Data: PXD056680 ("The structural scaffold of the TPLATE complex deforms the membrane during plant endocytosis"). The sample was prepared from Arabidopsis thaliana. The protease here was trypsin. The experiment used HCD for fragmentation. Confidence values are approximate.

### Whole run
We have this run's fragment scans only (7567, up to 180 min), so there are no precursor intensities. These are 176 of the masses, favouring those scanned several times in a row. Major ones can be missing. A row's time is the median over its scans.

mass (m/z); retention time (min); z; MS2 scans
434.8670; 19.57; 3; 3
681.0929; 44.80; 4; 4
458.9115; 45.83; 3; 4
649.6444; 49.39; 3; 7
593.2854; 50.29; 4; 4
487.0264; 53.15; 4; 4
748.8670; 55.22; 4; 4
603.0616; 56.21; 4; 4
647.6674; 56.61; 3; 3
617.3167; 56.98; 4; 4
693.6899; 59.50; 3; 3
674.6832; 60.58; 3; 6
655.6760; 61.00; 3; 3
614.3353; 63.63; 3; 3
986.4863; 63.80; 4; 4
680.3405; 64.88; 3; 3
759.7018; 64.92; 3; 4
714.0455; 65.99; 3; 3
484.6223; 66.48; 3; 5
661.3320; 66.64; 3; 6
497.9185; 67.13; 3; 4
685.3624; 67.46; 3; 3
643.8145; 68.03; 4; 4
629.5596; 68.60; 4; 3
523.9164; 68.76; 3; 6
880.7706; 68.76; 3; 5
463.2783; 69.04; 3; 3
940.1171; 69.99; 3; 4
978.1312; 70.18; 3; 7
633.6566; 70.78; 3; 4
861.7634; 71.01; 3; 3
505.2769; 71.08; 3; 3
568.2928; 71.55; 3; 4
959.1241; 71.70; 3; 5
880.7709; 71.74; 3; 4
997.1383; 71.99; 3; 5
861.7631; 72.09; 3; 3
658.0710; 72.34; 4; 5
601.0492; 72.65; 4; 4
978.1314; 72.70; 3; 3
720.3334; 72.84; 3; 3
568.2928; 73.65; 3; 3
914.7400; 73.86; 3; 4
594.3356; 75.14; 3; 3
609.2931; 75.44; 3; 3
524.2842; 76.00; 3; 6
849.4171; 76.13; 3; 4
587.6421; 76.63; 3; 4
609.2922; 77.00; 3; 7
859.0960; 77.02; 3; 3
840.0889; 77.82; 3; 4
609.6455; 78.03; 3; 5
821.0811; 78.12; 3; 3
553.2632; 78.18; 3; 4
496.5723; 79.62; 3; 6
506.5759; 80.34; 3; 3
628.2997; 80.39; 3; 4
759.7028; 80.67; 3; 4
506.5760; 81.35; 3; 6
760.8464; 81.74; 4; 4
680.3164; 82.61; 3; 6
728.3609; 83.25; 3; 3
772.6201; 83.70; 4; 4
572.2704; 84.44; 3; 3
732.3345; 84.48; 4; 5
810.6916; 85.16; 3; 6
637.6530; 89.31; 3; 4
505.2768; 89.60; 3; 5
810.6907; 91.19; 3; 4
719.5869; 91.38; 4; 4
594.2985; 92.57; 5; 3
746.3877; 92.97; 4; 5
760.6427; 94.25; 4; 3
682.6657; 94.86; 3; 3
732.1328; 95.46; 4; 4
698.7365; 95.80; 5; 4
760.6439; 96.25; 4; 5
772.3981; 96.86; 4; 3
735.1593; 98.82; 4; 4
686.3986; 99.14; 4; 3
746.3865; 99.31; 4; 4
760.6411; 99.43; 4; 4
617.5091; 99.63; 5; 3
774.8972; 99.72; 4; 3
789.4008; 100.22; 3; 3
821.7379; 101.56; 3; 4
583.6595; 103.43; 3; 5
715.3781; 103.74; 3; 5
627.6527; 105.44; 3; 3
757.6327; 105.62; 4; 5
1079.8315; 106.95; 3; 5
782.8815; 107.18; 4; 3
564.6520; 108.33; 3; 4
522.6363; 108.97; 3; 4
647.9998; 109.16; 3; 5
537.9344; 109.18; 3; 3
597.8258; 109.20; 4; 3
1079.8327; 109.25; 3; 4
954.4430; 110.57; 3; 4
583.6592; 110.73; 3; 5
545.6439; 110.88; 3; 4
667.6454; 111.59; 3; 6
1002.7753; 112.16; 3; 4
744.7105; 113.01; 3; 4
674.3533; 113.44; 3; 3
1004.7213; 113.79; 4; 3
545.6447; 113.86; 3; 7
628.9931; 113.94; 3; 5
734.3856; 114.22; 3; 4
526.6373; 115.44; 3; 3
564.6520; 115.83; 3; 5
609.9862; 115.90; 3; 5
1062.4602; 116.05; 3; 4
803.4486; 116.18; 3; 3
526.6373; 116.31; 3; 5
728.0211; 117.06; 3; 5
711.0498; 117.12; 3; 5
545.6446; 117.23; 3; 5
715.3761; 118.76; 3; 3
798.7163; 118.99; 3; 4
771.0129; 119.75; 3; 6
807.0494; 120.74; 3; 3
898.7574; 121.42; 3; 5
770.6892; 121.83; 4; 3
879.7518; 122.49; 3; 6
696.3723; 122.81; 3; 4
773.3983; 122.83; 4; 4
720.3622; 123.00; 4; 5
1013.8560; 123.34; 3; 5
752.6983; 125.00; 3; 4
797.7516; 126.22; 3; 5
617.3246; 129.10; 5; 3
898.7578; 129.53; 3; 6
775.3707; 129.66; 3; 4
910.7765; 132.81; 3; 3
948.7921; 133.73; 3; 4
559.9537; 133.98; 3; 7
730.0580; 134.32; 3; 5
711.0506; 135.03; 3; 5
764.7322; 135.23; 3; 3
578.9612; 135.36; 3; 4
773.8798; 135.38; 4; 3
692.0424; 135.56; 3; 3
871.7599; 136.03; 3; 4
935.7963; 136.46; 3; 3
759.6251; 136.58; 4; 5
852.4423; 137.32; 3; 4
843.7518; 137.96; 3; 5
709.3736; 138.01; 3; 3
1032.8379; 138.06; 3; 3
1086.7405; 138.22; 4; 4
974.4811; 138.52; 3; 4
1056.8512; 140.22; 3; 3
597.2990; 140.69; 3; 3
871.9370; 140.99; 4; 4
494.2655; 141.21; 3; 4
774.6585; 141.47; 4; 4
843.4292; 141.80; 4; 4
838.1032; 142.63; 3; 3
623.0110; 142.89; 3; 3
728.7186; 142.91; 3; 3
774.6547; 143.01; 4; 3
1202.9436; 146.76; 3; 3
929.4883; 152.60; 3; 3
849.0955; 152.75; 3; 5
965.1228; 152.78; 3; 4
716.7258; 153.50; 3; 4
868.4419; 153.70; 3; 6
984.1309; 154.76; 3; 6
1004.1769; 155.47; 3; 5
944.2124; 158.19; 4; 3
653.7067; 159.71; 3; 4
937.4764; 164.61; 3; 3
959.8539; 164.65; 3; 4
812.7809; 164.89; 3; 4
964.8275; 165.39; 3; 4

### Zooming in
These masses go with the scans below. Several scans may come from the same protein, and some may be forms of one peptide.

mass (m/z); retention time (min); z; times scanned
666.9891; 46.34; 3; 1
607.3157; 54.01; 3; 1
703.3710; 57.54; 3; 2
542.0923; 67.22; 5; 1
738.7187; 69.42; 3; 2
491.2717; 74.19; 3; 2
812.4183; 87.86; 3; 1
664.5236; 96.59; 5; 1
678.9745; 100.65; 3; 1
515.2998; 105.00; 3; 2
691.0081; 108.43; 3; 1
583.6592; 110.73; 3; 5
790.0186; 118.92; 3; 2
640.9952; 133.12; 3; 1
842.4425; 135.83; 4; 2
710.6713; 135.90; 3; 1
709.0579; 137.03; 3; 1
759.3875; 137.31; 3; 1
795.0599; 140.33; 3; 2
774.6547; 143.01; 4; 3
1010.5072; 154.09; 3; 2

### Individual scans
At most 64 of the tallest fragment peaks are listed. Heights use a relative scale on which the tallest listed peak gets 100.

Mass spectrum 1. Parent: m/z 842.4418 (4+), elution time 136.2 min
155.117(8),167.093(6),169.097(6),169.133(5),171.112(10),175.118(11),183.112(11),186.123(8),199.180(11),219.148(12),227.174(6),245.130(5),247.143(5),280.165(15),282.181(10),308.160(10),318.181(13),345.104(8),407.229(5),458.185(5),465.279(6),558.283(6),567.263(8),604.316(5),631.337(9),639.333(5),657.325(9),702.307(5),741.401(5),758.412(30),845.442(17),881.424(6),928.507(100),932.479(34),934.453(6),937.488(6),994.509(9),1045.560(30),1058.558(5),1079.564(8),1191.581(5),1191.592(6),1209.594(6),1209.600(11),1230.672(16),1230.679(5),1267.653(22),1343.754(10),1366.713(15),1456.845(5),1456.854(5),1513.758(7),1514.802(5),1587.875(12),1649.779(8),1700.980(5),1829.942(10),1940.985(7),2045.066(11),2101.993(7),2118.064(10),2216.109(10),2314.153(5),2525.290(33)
Labelled peaks: {"y1": 175.118, "y7": 758.412, "y8": 845.442, "y9": 932.479, "y10": 1045.560, "y11": 1230.679, "y12": 1343.754, "y13": 1456.845, "y14": 1587.875, "y15": 1700.980, "y18": 2045.066, "y19(2+)": 1079.564, "b2": 227.174, "b4": 465.279, "b8": 937.488, "b9": 994.509, "b11": 1209.600, "b11-H2O": 1191.592, "b16-H2O(2+)": 881.424, "a2": 199.180, "internal DND": 345.104, "internal LDND": 458.185}
Plausible peptides:
#1 IITHPNFNGNTLDNDIMLIK(+57.02)LSSPATLNSR	90%
From: Trypsin (P00761, Sus scrofa), a common contaminant

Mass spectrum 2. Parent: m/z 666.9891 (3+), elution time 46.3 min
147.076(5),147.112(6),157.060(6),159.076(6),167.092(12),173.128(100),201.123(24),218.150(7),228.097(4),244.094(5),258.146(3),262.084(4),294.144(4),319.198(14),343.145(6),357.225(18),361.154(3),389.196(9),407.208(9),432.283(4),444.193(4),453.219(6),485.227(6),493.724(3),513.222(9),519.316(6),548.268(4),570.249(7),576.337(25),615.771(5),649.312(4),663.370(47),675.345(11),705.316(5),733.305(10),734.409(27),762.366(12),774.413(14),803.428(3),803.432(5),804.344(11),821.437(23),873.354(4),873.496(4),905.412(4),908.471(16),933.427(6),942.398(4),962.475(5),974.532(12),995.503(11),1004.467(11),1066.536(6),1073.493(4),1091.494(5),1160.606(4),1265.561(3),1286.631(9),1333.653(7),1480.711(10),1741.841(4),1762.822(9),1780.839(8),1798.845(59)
Labelled peaks: {"y1": 147.112, "y2": 218.150, "y3": 319.198, "y4": 432.283, "y5": 519.316, "y6": 576.337, "y7": 663.370, "y8": 734.409, "y9": 821.437, "y10": 908.471, "y11": 995.503, "y12": 1066.536, "y14": 1286.631, "y15": 1480.711, "y17": 1741.841, "y18": 1798.845, "b2": 201.123, "b3": 258.146, "b8": 933.427, "b9": 1004.467, "b10": 1091.494, "b12": 1265.561, "y9-H2O": 803.428, "y18-H2O": 1780.839, "b9-H2O(2+)": 493.724, "b10-H2O": 1073.493, "a2": 173.128, "internal AS": 159.076, "internal GNFH(+57.02)": 513.222}
Plausible peptides:
#1 SLGNFH(+57.02)GYASSSASGSLTAK	70%
From: Protein kinase domain-containing protein (At1g16270, A0A5S9UQU0), if the peptide is right

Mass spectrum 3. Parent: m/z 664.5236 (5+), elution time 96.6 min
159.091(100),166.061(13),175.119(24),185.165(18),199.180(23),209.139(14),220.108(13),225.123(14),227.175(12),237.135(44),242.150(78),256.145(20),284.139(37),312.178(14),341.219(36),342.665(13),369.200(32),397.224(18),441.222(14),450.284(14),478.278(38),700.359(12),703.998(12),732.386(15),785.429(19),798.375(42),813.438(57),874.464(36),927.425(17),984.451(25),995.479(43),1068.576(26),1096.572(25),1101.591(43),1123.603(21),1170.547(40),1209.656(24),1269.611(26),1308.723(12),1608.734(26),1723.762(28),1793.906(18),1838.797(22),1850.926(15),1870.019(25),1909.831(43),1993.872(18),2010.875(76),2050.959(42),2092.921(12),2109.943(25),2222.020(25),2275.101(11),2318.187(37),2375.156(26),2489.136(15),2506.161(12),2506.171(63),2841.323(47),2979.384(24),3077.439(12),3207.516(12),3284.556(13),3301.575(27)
Labelled peaks: {"y1": 175.119, "y2": 369.200, "y4(2+)": 342.665, "y6": 984.451, "y8": 1170.547, "y9": 1269.611, "y12": 1608.734, "y13": 1723.762, "y14": 1838.797, "y15": 1909.831, "y16": 2010.875, "y17": 2109.943, "y20": 2506.161, "y23": 2841.323, "y25": 3077.439, "b2": 242.150, "b3": 341.219, "b4": 478.278, "b7": 813.438, "b9": 1096.572, "b10": 1209.656, "b11": 1308.723, "y17-NH3": 2092.921, "y20-NH3": 2489.136, "b2-NH3": 225.123, "a4": 450.284, "a9": 1068.576, "internal VH-CO": 209.139, "internal VH": 237.135, "internal PW-CO": 256.145, "internal PW": 284.139, "internal PWL": 397.224, "internal PTHPWL": 732.386, "imm(W)": 159.091}
Plausible peptides:
#1 IQVHPTHPWLVTADDSDHVSVWNWEH(+57.02)R	45%
#2 IQVHPTHPWLVTADDSDHVSVWNWE(+57.02)HR	10%
The fragments leave the site open.
From: Transducin/WD40 repeat-like superfamily protein (TWD40-2, F4KIH8), if the peptide is right

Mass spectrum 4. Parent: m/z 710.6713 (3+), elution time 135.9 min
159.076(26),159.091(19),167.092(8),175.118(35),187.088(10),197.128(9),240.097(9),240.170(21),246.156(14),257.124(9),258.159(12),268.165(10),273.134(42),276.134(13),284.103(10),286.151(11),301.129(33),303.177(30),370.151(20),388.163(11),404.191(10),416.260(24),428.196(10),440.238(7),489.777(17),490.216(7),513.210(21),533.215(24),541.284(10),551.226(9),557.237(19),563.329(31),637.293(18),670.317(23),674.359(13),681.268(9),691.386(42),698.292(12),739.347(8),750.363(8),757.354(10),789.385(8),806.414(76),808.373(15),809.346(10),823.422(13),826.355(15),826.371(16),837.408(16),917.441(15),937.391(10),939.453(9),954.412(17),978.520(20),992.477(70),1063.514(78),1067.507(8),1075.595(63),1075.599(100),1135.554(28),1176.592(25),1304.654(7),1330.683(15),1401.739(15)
Labelled peaks: {"y1": 175.118, "y2": 303.177, "y3": 416.260, "y4": 563.329, "y5": 691.386, "y6": 806.414, "y7": 992.477, "y8": 1063.514, "y9": 1176.592, "y10": 1304.654, "b2": 301.129, "b3": 388.163, "b4": 551.226, "b5": 698.292, "b6": 826.355, "b7": 954.412, "y2-NH3": 286.151, "y5-NH3": 674.359, "y6-NH3": 789.385, "b2-NH3": 284.103, "b3-H2O": 370.151, "b4-H2O": 533.215, "b5-NH3": 681.268, "b7-NH3": 937.391, "a2": 273.134, "internal QQ": 257.124, "internal FQ": 276.134, "internal FQQ": 404.191, "imm(W)": 159.091}
Plausible peptides:
#1 NWSYFQQLAE(+57.02)DQFIQR	90%
From: RAF-like serine/threonine-protein kinase 20 (RAF20, Q9SAJ2)

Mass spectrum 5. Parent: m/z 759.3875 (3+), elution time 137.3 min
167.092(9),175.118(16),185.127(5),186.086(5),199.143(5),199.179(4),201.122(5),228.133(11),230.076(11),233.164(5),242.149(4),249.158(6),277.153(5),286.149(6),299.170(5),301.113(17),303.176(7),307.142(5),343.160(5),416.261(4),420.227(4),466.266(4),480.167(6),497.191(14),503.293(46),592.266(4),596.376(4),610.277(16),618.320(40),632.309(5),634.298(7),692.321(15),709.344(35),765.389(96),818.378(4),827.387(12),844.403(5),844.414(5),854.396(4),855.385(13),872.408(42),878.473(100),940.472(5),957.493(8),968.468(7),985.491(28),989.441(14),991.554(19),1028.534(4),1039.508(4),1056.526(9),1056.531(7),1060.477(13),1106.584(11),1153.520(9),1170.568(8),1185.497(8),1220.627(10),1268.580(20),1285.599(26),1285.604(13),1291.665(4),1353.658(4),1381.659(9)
Labelled peaks: {"y1": 175.118, "y5": 632.309, "y6": 818.378, "y8": 989.441, "y17(2+)": 968.468, "b2": 228.133, "b6": 596.376, "b5-NH3": 466.266}
Plausible peptides:
#1 LNLAALIFANM(+15.99)VGNE(+57.02)NTQNR	40%
From: a variant or close relative of Transducin/WD40 repeat-like superfamily protein (AN1_LOCUS15418, A0A654FHP1), if the peptide is right

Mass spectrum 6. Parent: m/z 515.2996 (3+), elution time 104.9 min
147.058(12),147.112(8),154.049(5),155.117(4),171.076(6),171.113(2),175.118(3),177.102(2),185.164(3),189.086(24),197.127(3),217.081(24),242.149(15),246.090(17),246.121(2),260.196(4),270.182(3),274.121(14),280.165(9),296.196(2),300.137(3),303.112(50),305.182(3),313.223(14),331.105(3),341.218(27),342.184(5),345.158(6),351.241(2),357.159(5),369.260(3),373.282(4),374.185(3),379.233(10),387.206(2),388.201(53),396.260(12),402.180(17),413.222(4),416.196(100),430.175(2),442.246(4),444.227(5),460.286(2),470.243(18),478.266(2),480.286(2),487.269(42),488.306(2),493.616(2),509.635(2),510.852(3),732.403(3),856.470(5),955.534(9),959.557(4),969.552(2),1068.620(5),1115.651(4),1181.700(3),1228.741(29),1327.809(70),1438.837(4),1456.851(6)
Labelled peaks: {"y1": 147.112, "y2": 260.196, "y3": 373.282, "y4": 488.306, "y8": 959.557, "y8(2+)": 480.286, "y9": 1115.651, "y10": 1228.741, "y11": 1327.809, "y12": 1456.851, "b2": 217.081, "y12-H2O": 1438.837, "a2": 189.086, "internal VLR": 369.260}
Plausible peptides:
#1 SEVLRPFVQDLLK	98%
From: Uncharacterized protein (C24_LOCUS7997, A0A5S9WZ03)

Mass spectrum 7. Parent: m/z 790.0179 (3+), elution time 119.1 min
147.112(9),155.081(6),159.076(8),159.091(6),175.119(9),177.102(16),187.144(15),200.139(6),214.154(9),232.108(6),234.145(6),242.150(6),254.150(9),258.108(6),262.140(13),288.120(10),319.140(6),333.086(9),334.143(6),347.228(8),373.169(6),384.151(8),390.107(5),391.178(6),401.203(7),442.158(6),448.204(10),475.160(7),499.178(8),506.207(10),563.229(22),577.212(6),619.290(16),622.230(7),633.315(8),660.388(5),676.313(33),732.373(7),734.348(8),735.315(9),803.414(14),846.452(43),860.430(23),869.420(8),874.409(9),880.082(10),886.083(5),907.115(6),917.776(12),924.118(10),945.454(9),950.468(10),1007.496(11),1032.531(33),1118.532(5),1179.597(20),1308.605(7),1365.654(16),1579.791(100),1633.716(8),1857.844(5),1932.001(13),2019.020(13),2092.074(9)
Labelled peaks: -
Plausible peptides: not identified

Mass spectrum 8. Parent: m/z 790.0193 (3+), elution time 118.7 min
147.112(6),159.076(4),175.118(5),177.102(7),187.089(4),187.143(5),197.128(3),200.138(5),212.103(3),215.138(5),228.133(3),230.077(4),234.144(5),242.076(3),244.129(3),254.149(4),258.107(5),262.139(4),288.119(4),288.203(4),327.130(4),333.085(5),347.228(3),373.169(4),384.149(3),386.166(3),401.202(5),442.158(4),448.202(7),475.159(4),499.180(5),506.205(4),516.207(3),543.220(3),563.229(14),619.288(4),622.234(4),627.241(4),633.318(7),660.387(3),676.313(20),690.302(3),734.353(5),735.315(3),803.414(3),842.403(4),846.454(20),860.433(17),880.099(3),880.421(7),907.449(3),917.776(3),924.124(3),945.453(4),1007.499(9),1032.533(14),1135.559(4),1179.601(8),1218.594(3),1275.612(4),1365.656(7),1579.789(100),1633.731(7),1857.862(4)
Labelled peaks: {"y1": 147.112, "y2": 262.139, "y3": 448.202, "y4": 563.229, "y5": 676.313, "y7": 860.433, "y8": 1007.499, "y9": 1135.559, "y14": 1633.731, "b3": 333.085, "b5": 475.159, "b7": 735.315, "y2-H2O": 244.129, "internal DAA": 258.107, "internal PND": 327.130, "internal GPND": 384.149, "internal PNDD": 442.158}
Plausible peptides:
#1 GC(+57.02)DAAFIGPNDDQFAILDE(+57.02)DK	65%
#2 GC(+57.02)DAAFIGPNDDQFAILD(+57.02)EDK	10%
The fragments leave the site open.
From: Transducin/WD40 repeat-like superfamily protein (AN1_LOCUS15418, A0A654FHP1), if the peptide is right

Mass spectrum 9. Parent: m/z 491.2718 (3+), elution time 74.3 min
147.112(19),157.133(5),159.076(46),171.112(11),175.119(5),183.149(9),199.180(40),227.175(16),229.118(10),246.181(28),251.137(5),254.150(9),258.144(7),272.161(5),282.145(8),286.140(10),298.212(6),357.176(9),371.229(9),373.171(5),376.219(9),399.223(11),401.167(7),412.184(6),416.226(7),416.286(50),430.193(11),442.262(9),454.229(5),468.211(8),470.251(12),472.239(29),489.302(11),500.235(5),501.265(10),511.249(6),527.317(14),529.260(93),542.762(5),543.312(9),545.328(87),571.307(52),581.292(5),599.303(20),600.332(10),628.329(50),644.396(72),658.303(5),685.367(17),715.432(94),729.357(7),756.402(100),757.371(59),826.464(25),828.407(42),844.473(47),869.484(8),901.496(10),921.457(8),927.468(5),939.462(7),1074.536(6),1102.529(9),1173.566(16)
Labelled peaks: {"y1": 147.112, "y2": 246.181, "y4": 416.286, "y5": 545.328, "y6": 644.396, "y7": 715.432, "y8": 844.473, "b2": 258.144, "b3": 430.193, "b4": 529.260, "b5": 628.329, "b6": 757.371, "b7": 828.407, "b8": 927.468, "y5-H2O": 527.317, "y8-H2O": 826.464, "b3-H2O": 412.184, "b4-H2O": 511.249, "a4": 501.265, "a5": 600.332, "internal AV": 171.112, "internal VE": 229.118, "internal VEG": 286.140, "internal AVEG": 357.176, "internal VVEA": 399.223, "internal ED(+57.02)V": 401.167, "internal ED(+57.02)VV": 500.235}
Plausible peptides:
#1 KED(+57.02)VVEAVEGIVK	50%
#2 KE(+57.02)DVVEAVEGIVK	15%
#3 (+57.02)-KEDVVEAVEGIVK	5%
The fragments leave the site open.
From: Transducin/WD40 repeat-like superfamily protein (TWD40-2, F4KIH8), if the peptide is right

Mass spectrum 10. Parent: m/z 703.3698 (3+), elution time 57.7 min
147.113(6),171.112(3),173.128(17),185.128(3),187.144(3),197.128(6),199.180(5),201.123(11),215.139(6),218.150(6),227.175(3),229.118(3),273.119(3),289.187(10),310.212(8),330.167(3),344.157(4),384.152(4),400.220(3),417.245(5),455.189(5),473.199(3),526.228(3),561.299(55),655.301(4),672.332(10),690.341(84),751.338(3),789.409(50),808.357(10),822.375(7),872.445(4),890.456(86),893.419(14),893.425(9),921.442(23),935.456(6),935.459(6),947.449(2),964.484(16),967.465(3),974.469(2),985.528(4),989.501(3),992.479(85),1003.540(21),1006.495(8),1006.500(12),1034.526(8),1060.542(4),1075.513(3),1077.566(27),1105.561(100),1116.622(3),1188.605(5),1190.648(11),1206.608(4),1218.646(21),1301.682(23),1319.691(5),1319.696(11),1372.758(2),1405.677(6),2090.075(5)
Labelled peaks: -
Plausible peptides: unassigned

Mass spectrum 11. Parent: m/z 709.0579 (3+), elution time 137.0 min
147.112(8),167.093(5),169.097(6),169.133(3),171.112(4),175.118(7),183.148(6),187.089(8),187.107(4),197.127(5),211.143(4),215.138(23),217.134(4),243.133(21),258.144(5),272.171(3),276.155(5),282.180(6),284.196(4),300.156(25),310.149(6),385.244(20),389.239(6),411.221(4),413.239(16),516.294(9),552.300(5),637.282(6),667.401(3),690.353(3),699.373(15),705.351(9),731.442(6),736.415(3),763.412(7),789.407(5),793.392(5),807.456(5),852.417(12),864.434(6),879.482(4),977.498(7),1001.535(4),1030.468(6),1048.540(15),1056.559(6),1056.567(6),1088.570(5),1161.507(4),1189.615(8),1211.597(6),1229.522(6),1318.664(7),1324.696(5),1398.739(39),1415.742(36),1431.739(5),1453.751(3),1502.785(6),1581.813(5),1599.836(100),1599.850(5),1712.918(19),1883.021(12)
Labelled peaks: {"y1": 147.112, "y2": 276.155, "y3": 389.239, "y4": 552.300, "y6": 736.415, "y7": 807.456, "y8": 1001.535, "y9": 1088.570, "y10": 1189.615, "y11": 1318.664, "y12": 1431.739, "y13": 1502.785, "y14": 1599.836, "y15": 1712.918, "y17": 1883.021, "b2": 243.133, "b3": 300.156, "b4": 413.239, "y2-H2O": 258.144, "y14-H2O": 1581.813, "a2": 215.138, "a4": 385.244, "internal PA": 169.097, "internal GI": 171.112, "internal IP-CO": 183.148, "internal IP": 211.143, "internal IPA": 282.180, "internal GII": 284.196, "internal PALE": 411.221}
Plausible peptides:
#1 LEGIIPALETSH(+57.02)ALAYLEK	90%
From: Tryptophan synthase beta chain 1, chloroplastic (TSB1, P14671)

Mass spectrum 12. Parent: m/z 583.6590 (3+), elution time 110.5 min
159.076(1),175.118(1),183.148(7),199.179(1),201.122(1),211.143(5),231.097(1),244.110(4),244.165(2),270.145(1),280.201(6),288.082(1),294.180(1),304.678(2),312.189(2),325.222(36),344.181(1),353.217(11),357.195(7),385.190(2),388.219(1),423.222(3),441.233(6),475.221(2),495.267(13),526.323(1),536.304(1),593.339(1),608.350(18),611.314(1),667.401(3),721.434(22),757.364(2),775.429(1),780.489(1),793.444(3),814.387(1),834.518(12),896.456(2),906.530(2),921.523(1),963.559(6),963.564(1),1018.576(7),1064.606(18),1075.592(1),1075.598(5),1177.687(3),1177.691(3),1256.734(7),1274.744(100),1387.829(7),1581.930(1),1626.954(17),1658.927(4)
Labelled peaks: {"y2": 294.180, "y5": 608.350, "y5(2+)": 304.678, "y6": 721.434, "y8": 963.559, "b13-NH3(2+)": 793.444}
Plausible peptides:
#1 (+57.02)-KQMDILIELKDAFK	20%
#2 KQMD(+57.02)ILIELKDAFK	5%
#3 KQM(+57.02)DILIELKDAFK	5%
The fragments leave the site open.
From: Phosphate transporter PHO1 homolog 1 (PHO1-H1, Q93ZF5), if the peptide is right

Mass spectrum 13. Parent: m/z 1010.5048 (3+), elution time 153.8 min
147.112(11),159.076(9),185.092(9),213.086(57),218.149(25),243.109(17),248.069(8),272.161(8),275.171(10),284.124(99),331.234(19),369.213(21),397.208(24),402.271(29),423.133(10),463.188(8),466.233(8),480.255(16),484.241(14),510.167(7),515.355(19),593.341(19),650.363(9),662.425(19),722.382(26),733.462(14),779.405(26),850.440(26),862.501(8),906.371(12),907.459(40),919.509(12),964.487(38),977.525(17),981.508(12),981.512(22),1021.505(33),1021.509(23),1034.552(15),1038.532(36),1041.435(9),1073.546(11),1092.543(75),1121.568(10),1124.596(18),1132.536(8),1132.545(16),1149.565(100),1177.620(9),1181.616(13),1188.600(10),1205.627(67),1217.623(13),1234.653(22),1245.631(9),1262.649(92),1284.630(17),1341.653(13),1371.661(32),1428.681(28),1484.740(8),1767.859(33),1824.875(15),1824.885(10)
Labelled peaks: -
Plausible peptides: not identified

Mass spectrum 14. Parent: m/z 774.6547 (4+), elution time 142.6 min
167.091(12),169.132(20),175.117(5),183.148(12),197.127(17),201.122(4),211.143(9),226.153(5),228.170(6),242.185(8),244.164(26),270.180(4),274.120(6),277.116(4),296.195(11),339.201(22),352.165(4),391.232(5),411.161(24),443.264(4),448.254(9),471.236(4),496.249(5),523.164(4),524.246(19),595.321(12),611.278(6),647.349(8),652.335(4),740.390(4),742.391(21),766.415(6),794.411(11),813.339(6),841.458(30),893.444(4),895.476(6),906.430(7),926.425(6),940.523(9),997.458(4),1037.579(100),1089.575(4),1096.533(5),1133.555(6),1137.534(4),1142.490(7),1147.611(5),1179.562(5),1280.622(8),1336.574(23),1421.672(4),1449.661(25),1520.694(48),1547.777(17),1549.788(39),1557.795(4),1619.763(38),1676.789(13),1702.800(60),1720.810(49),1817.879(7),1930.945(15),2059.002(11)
Labelled peaks: {"y2": 244.164, "y3": 391.232, "y4": 448.254, "y5": 595.321, "y6": 742.391, "y7": 841.458, "y8": 940.523, "y9": 1037.579, "b10": 1142.490, "b12": 1336.574, "b13": 1449.661, "b14": 1520.694, "b15": 1619.763, "b16": 1720.810, "b17": 1817.879, "b18": 1930.945, "b19": 2059.002, "y2-H2O": 226.153, "b16-H2O": 1702.800, "a13": 1421.672, "internal PV-CO": 169.132, "internal PL-CO": 183.148, "internal PV": 197.127, "internal IS": 201.122, "internal PL": 211.143, "internal PVV": 296.195, "internal PLQ": 339.201, "internal FFG": 352.165, "internal PVVF": 443.264, "internal PVVFFG": 647.349}
Plausible peptides:
#1 RSEHISSDTEGHLAVTPLQPVVFFGFPK	75%

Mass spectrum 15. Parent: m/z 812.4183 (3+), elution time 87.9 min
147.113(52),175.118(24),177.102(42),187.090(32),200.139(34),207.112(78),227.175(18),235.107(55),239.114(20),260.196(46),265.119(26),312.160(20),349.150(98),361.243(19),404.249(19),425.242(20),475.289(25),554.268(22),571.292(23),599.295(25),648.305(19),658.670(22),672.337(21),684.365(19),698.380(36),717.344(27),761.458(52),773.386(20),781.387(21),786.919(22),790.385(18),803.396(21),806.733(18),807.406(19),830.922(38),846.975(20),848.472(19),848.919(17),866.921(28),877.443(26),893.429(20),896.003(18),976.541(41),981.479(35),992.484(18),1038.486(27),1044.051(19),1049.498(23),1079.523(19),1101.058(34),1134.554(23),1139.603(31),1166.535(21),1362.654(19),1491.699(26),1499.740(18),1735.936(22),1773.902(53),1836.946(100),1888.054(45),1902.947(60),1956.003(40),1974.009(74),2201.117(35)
Labelled peaks: {"y1": 147.113, "y2": 260.196, "y3": 361.243, "y4": 475.289, "y13(2+)": 786.919, "y15": 1836.946, "y16": 1974.009, "y17(2+)": 1044.051, "y18": 2201.117, "y18(2+)": 1101.058, "b2": 235.107, "b3": 349.150, "b5": 599.295, "b12": 1491.699, "b14(2+)": 866.921, "y16-H2O": 1956.003, "b18-H2O(2+)": 1079.523, "a2": 207.112, "precursor-NH3(3+)": 806.733, "internal HT": 239.114, "internal TY": 265.119}
Plausible peptides:
#1 AYNIHTYAVH(+57.02)YTLQLDNTIK	65%
From: Transducin/WD40 repeat-like superfamily protein (AN1_LOCUS15418, A0A654FHP1), if the peptide is right

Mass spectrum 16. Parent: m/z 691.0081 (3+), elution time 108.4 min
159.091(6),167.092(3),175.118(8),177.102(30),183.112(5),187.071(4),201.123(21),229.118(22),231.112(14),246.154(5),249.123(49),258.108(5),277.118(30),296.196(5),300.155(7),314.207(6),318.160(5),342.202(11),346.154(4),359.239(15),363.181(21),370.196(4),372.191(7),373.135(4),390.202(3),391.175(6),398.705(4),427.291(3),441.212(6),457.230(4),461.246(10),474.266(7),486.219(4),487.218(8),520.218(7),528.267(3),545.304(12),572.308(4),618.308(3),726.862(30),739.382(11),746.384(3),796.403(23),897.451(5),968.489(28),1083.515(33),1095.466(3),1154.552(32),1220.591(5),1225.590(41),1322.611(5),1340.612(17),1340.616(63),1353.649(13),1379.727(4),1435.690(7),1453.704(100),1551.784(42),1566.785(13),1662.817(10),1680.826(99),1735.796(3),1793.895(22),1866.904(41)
Labelled peaks: {"y1": 175.118, "y2": 246.154, "y3": 359.239, "y4": 474.266, "y5": 545.304, "y6": 739.382, "y6(2+)": 370.196, "y7": 796.403, "y7(2+)": 398.705, "y8": 897.451, "y9": 968.489, "y10": 1083.515, "y11": 1154.552, "y12": 1225.590, "y13": 1340.616, "y14": 1453.704, "y15": 1566.785, "b2": 277.118, "b3": 390.202, "b5": 618.308, "y13-H2O": 1322.611, "y14-H2O": 1435.690, "b3-H2O": 372.191, "b4-H2O": 487.218, "a2": 249.123, "internal DA": 187.071, "internal LD-CO": 201.123, "internal LD": 229.118, "internal DAA": 258.108, "internal IDA": 300.155, "internal LDL": 342.202, "internal DAAD": 373.135, "internal DLID": 457.230}
Plausible peptides:
#1 EFLDLIDAADATGH(+57.02)ADIAR	90%
From: Transducin/WD40 repeat-like superfamily protein (TWD40-2, F4KIH8)

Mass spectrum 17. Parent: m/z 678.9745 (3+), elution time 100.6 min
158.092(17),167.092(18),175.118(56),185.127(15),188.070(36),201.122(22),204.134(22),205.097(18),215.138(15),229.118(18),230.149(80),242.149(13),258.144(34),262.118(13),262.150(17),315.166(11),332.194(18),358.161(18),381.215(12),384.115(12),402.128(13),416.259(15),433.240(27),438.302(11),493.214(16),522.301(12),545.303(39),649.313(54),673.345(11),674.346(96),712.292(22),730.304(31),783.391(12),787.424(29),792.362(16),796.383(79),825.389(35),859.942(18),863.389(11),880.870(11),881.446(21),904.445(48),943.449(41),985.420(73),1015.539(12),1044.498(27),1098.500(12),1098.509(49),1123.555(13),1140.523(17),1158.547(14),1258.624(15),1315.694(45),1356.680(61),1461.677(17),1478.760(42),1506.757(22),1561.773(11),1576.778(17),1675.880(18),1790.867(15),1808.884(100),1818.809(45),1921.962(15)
Labelled peaks: {"y2": 204.134, "y4": 332.194, "y5": 433.240, "y7": 649.313, "y8": 796.383, "y9": 943.449, "y10": 1044.498, "y11": 1158.547, "b2": 201.122, "b3": 258.144, "b4": 315.166, "b8": 730.304, "y11-H2O": 1140.523, "y17-NH3(2+)": 880.870, "b8-H2O": 712.292, "a3": 230.149, "internal GGD(+57.02)D": 402.128}
Plausible peptides:
#1 TVGGGD(+57.02)DAFNTFFSETGAGK	35%
#2 TVGGGDD(+57.02)AFNTFFSETGAGK	35%
#3 (+57.02)-TVGGGDDAFNTFFSETGAGK	5%
The fragments leave the site open.
From: Tubulin alpha-2 chain (TUBA2, B9DGT7) (or a close relative), if the peptide is right

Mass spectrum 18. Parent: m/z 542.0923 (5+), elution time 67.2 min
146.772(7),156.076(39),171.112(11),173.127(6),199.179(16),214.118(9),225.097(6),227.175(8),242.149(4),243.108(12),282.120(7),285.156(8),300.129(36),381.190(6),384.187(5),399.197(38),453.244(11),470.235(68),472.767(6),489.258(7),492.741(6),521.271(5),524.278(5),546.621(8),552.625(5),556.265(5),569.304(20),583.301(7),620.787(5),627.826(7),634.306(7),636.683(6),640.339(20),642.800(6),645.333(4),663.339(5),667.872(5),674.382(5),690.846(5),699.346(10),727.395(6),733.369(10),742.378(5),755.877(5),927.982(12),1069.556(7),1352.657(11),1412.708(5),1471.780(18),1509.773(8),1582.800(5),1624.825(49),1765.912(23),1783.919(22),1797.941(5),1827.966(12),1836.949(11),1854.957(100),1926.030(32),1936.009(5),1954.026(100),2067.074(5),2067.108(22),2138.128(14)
Labelled peaks: {"y1": 156.076, "y2": 243.108, "y3": 300.129, "y4": 399.197, "y5": 470.235, "y6": 569.304, "y6(2+)": 285.156, "y7": 640.339, "b9(2+)": 472.767, "b14": 1471.780, "b16(3+)": 552.625, "b17": 1783.919, "b18": 1854.957, "b18(2+)": 927.982, "b19": 1954.026, "b20": 2067.108, "b21": 2138.128, "y2-H2O": 225.097, "y3-H2O": 282.120, "y4-H2O": 381.190, "b17-H2O": 1765.912, "b18-H2O": 1836.949, "b19-H2O": 1936.009, "a19": 1926.030, "internal AV": 171.112, "internal LQ": 242.149, "internal PSQA": 384.187}
Plausible peptides:
#1 GVSKPLQPHTAAFHPSQAVIAVAVGSH	90%
From: Transducin/WD40 repeat-like superfamily protein (AN1_LOCUS15418, A0A654FHP1)

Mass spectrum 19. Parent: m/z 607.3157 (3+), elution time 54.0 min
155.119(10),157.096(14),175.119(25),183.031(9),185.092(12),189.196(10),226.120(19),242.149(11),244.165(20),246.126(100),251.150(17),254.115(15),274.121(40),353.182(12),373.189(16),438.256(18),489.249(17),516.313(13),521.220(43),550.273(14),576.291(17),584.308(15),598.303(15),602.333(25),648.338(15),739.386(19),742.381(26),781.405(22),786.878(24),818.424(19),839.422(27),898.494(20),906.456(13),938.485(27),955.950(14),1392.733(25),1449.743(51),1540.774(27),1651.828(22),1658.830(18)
Labelled peaks: {"y1": 175.119, "y4": 516.313, "y10(2+)": 584.308, "y11(2+)": 648.338, "y12": 1392.733, "y13": 1449.743, "y15(2+)": 818.424, "b2": 185.092, "b3-H2O": 254.115, "b4-H2O": 353.182, "a2": 157.096}
Plausible peptides:
#1 SPSVGPQTLGDH(+57.02)AILDR	35%
From: Protein PHYTOCHROME-DEPENDENT LATE-FLOWERING (PHL, F4IDB2), if the peptide is right

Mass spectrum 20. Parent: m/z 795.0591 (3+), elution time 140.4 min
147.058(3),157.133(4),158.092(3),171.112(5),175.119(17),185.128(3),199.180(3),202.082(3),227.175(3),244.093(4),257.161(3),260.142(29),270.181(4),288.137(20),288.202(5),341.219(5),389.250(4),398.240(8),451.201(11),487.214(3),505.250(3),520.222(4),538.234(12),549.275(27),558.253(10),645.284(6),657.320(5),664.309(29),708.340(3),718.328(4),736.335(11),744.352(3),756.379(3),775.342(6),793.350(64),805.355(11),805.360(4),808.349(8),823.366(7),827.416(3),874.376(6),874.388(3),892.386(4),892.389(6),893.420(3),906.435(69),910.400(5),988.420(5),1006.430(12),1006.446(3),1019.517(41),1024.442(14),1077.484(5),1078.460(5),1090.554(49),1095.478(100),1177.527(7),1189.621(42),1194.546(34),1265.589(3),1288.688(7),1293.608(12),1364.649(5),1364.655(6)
Labelled peaks: {"y1": 175.119, "y2": 288.202, "y3": 389.250, "y4": 549.275, "y5": 664.309, "y6": 793.350, "y7": 906.435, "y8": 1019.517, "y9": 1090.554, "y10": 1189.621, "y11": 1288.688, "b2": 288.137, "b3": 451.201, "b4": 538.234, "b6": 736.335, "b7": 823.366, "b8": 910.400, "b9": 1024.442, "b10": 1095.478, "b11": 1194.546, "b12": 1293.608, "b13": 1364.649, "y1-NH3": 158.092, "y6-H2O": 775.342, "b4-H2O": 520.222, "b6-H2O": 718.328, "b7-H2O": 805.355, "b8-H2O": 892.386, "b9-H2O": 1006.430, "b10-NH3": 1078.460, "b11-NH3": 1177.527, "a1": 147.058, "a2": 260.142, "a6": 708.340, "internal AI-CO": 157.133, "internal AV": 171.112, "internal AI": 185.128, "internal IL-CO": 199.180, "internal SN": 202.082, "internal IL": 227.175, "internal AVV": 270.181, "internal AVVA": 341.219, "internal PTSSN": 487.214, "internal PTSSNA": 558.253}
Plausible peptides:
#1 (+43.01)-MLYSPTSSNAVVAILEDC(+57.02)TIR	60%
From: Transducin/WD40 repeat-like superfamily protein (AN1_LOCUS15418, A0A654FHP1), if the peptide is right

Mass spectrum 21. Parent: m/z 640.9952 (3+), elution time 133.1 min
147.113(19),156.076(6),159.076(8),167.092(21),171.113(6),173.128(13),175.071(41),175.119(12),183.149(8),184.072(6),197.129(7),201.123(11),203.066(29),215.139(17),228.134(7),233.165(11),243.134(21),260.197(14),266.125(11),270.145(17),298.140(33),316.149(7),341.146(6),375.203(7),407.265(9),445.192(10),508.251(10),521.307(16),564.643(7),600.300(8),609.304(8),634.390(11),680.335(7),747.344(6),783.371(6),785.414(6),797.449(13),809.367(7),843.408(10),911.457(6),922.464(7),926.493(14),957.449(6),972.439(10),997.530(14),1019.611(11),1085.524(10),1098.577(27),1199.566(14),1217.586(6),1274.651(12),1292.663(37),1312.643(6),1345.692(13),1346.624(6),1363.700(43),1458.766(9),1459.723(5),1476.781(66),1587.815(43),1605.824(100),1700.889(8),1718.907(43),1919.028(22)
Labelled peaks: {"y1": 147.113, "y2": 260.197, "y3": 407.265, "y4": 521.307, "y5": 634.390, "y6": 797.449, "y7": 926.493, "y8": 997.530, "y9": 1098.577, "y10": 1292.663, "y11": 1363.700, "y12": 1476.781, "y13": 1605.824, "y14": 1718.907, "b2": 203.066, "b3": 316.149, "b4": 445.192, "y10-H2O": 1274.651, "y11-H2O": 1345.692, "y12-H2O": 1458.766, "y13-H2O": 1587.815, "y14-H2O": 1700.889, "b3-H2O": 298.140, "a2": 175.071, "internal SL-CO": 173.128, "internal SL": 201.123, "internal LE-CO": 215.139, "internal LN": 228.134, "internal LE": 243.134, "internal AH(+57.02)": 266.125, "internal LNF": 375.203, "internal EIAH(+57.02)": 508.251}
Plausible peptides:
#1 DSLEIAH(+57.02)TAEYLNFLK	90%
From: Uncharacterized protein (C24_LOCUS7997, A0A5S9WZ03)

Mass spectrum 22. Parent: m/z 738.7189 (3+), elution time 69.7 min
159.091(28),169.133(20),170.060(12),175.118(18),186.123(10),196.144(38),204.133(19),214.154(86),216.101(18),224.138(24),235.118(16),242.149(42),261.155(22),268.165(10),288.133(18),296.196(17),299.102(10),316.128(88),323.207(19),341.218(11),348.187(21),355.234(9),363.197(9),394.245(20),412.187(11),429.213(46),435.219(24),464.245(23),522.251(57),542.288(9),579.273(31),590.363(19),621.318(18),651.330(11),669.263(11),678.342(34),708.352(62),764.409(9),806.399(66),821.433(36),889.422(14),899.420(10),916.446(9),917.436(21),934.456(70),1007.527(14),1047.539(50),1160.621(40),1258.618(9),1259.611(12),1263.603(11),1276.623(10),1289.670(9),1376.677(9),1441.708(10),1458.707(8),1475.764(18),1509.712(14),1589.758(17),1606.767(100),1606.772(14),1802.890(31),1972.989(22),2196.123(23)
Labelled peaks: -
Plausible peptides: unknown

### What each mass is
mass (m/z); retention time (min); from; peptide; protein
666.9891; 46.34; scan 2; SLGNFH(+57.02)GYASSSASGSLTAK (uncertain); Protein kinase domain-containing protein (A0A5S9UQU0), if the peptide is right
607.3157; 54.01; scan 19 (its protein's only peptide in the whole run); SPSVGPQTLGDH(+57.02)AILDR (only a guess); PHL, if the peptide is right (rests on one peptide)
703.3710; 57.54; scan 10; not assigned; -
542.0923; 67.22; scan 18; GVSKPLQPHTAAFHPSQAVIAVAVGSH; Transducin/WD40 repeat-like superfamily protein (A0A654FHP1)
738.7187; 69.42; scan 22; not assigned; -
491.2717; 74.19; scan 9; KED(+57.02)VVEAVEGIVK (only a guess); TWD40-2, if the peptide is right
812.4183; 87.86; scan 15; AYNIHTYAVH(+57.02)YTLQLDNTIK (uncertain); Transducin/WD40 repeat-like superfamily protein (A0A654FHP1), if the peptide is right
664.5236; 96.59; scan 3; IQVHPTHPWLVTADDSDHVSVWNWEH(+57.02)R (only a guess); TWD40-2, if the peptide is right
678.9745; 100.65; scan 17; TVGGGD(+57.02)DAFNTFFSETGAGK (only a guess); TUBA2 (or a close relative), if the peptide is right
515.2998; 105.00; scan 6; SEVLRPFVQDLLK; Uncharacterized protein (A0A5S9WZ03)
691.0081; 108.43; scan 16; EFLDLIDAADATGH(+57.02)ADIAR; TWD40-2
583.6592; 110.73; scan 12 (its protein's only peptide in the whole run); (+57.02)-KQMDILIELKDAFK (only a guess); PHO1-H1, if the peptide is right (rests on one peptide)
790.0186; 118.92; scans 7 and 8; GC(+57.02)DAAFIGPNDDQFAILDE(+57.02)DK (uncertain); Transducin/WD40 repeat-like superfamily protein (A0A654FHP1), if the peptide is right
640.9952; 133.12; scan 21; DSLEIAH(+57.02)TAEYLNFLK; Uncharacterized protein (A0A5S9WZ03)
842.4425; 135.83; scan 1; IITHPNFNGNTLDNDIMLIK(+57.02)LSSPATLNSR; Trypsin (P00761) of Sus scrofa, a contaminant
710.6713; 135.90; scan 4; NWSYFQQLAE(+57.02)DQFIQR; RAF20
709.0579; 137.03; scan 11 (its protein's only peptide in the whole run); LEGIIPALETSH(+57.02)ALAYLEK; TSB1 (rests on one peptide)
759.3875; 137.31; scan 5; LNLAALIFANM(+15.99)VGNE(+57.02)NTQNR (only a guess); a variant or close relative of Transducin/WD40 repeat-like superfamily protein (A0A654FHP1), if the peptide is right
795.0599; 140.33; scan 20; (+43.01)-MLYSPTSSNAVVAILEDC(+57.02)TIR (uncertain); Transducin/WD40 repeat-like superfamily protein (A0A654FHP1), if the peptide is right
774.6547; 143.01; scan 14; RSEHISSDTEGHLAVTPLQPVVFFGFPK (uncertain); -
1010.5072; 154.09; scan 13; not assigned; -

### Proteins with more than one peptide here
- Scans 6 and 21: 2 peptides of Uncharacterized protein (C24_LOCUS7997, A0A5S9WZ03). These scans cover residues 33-48 and 88-100 of its 3858 residues.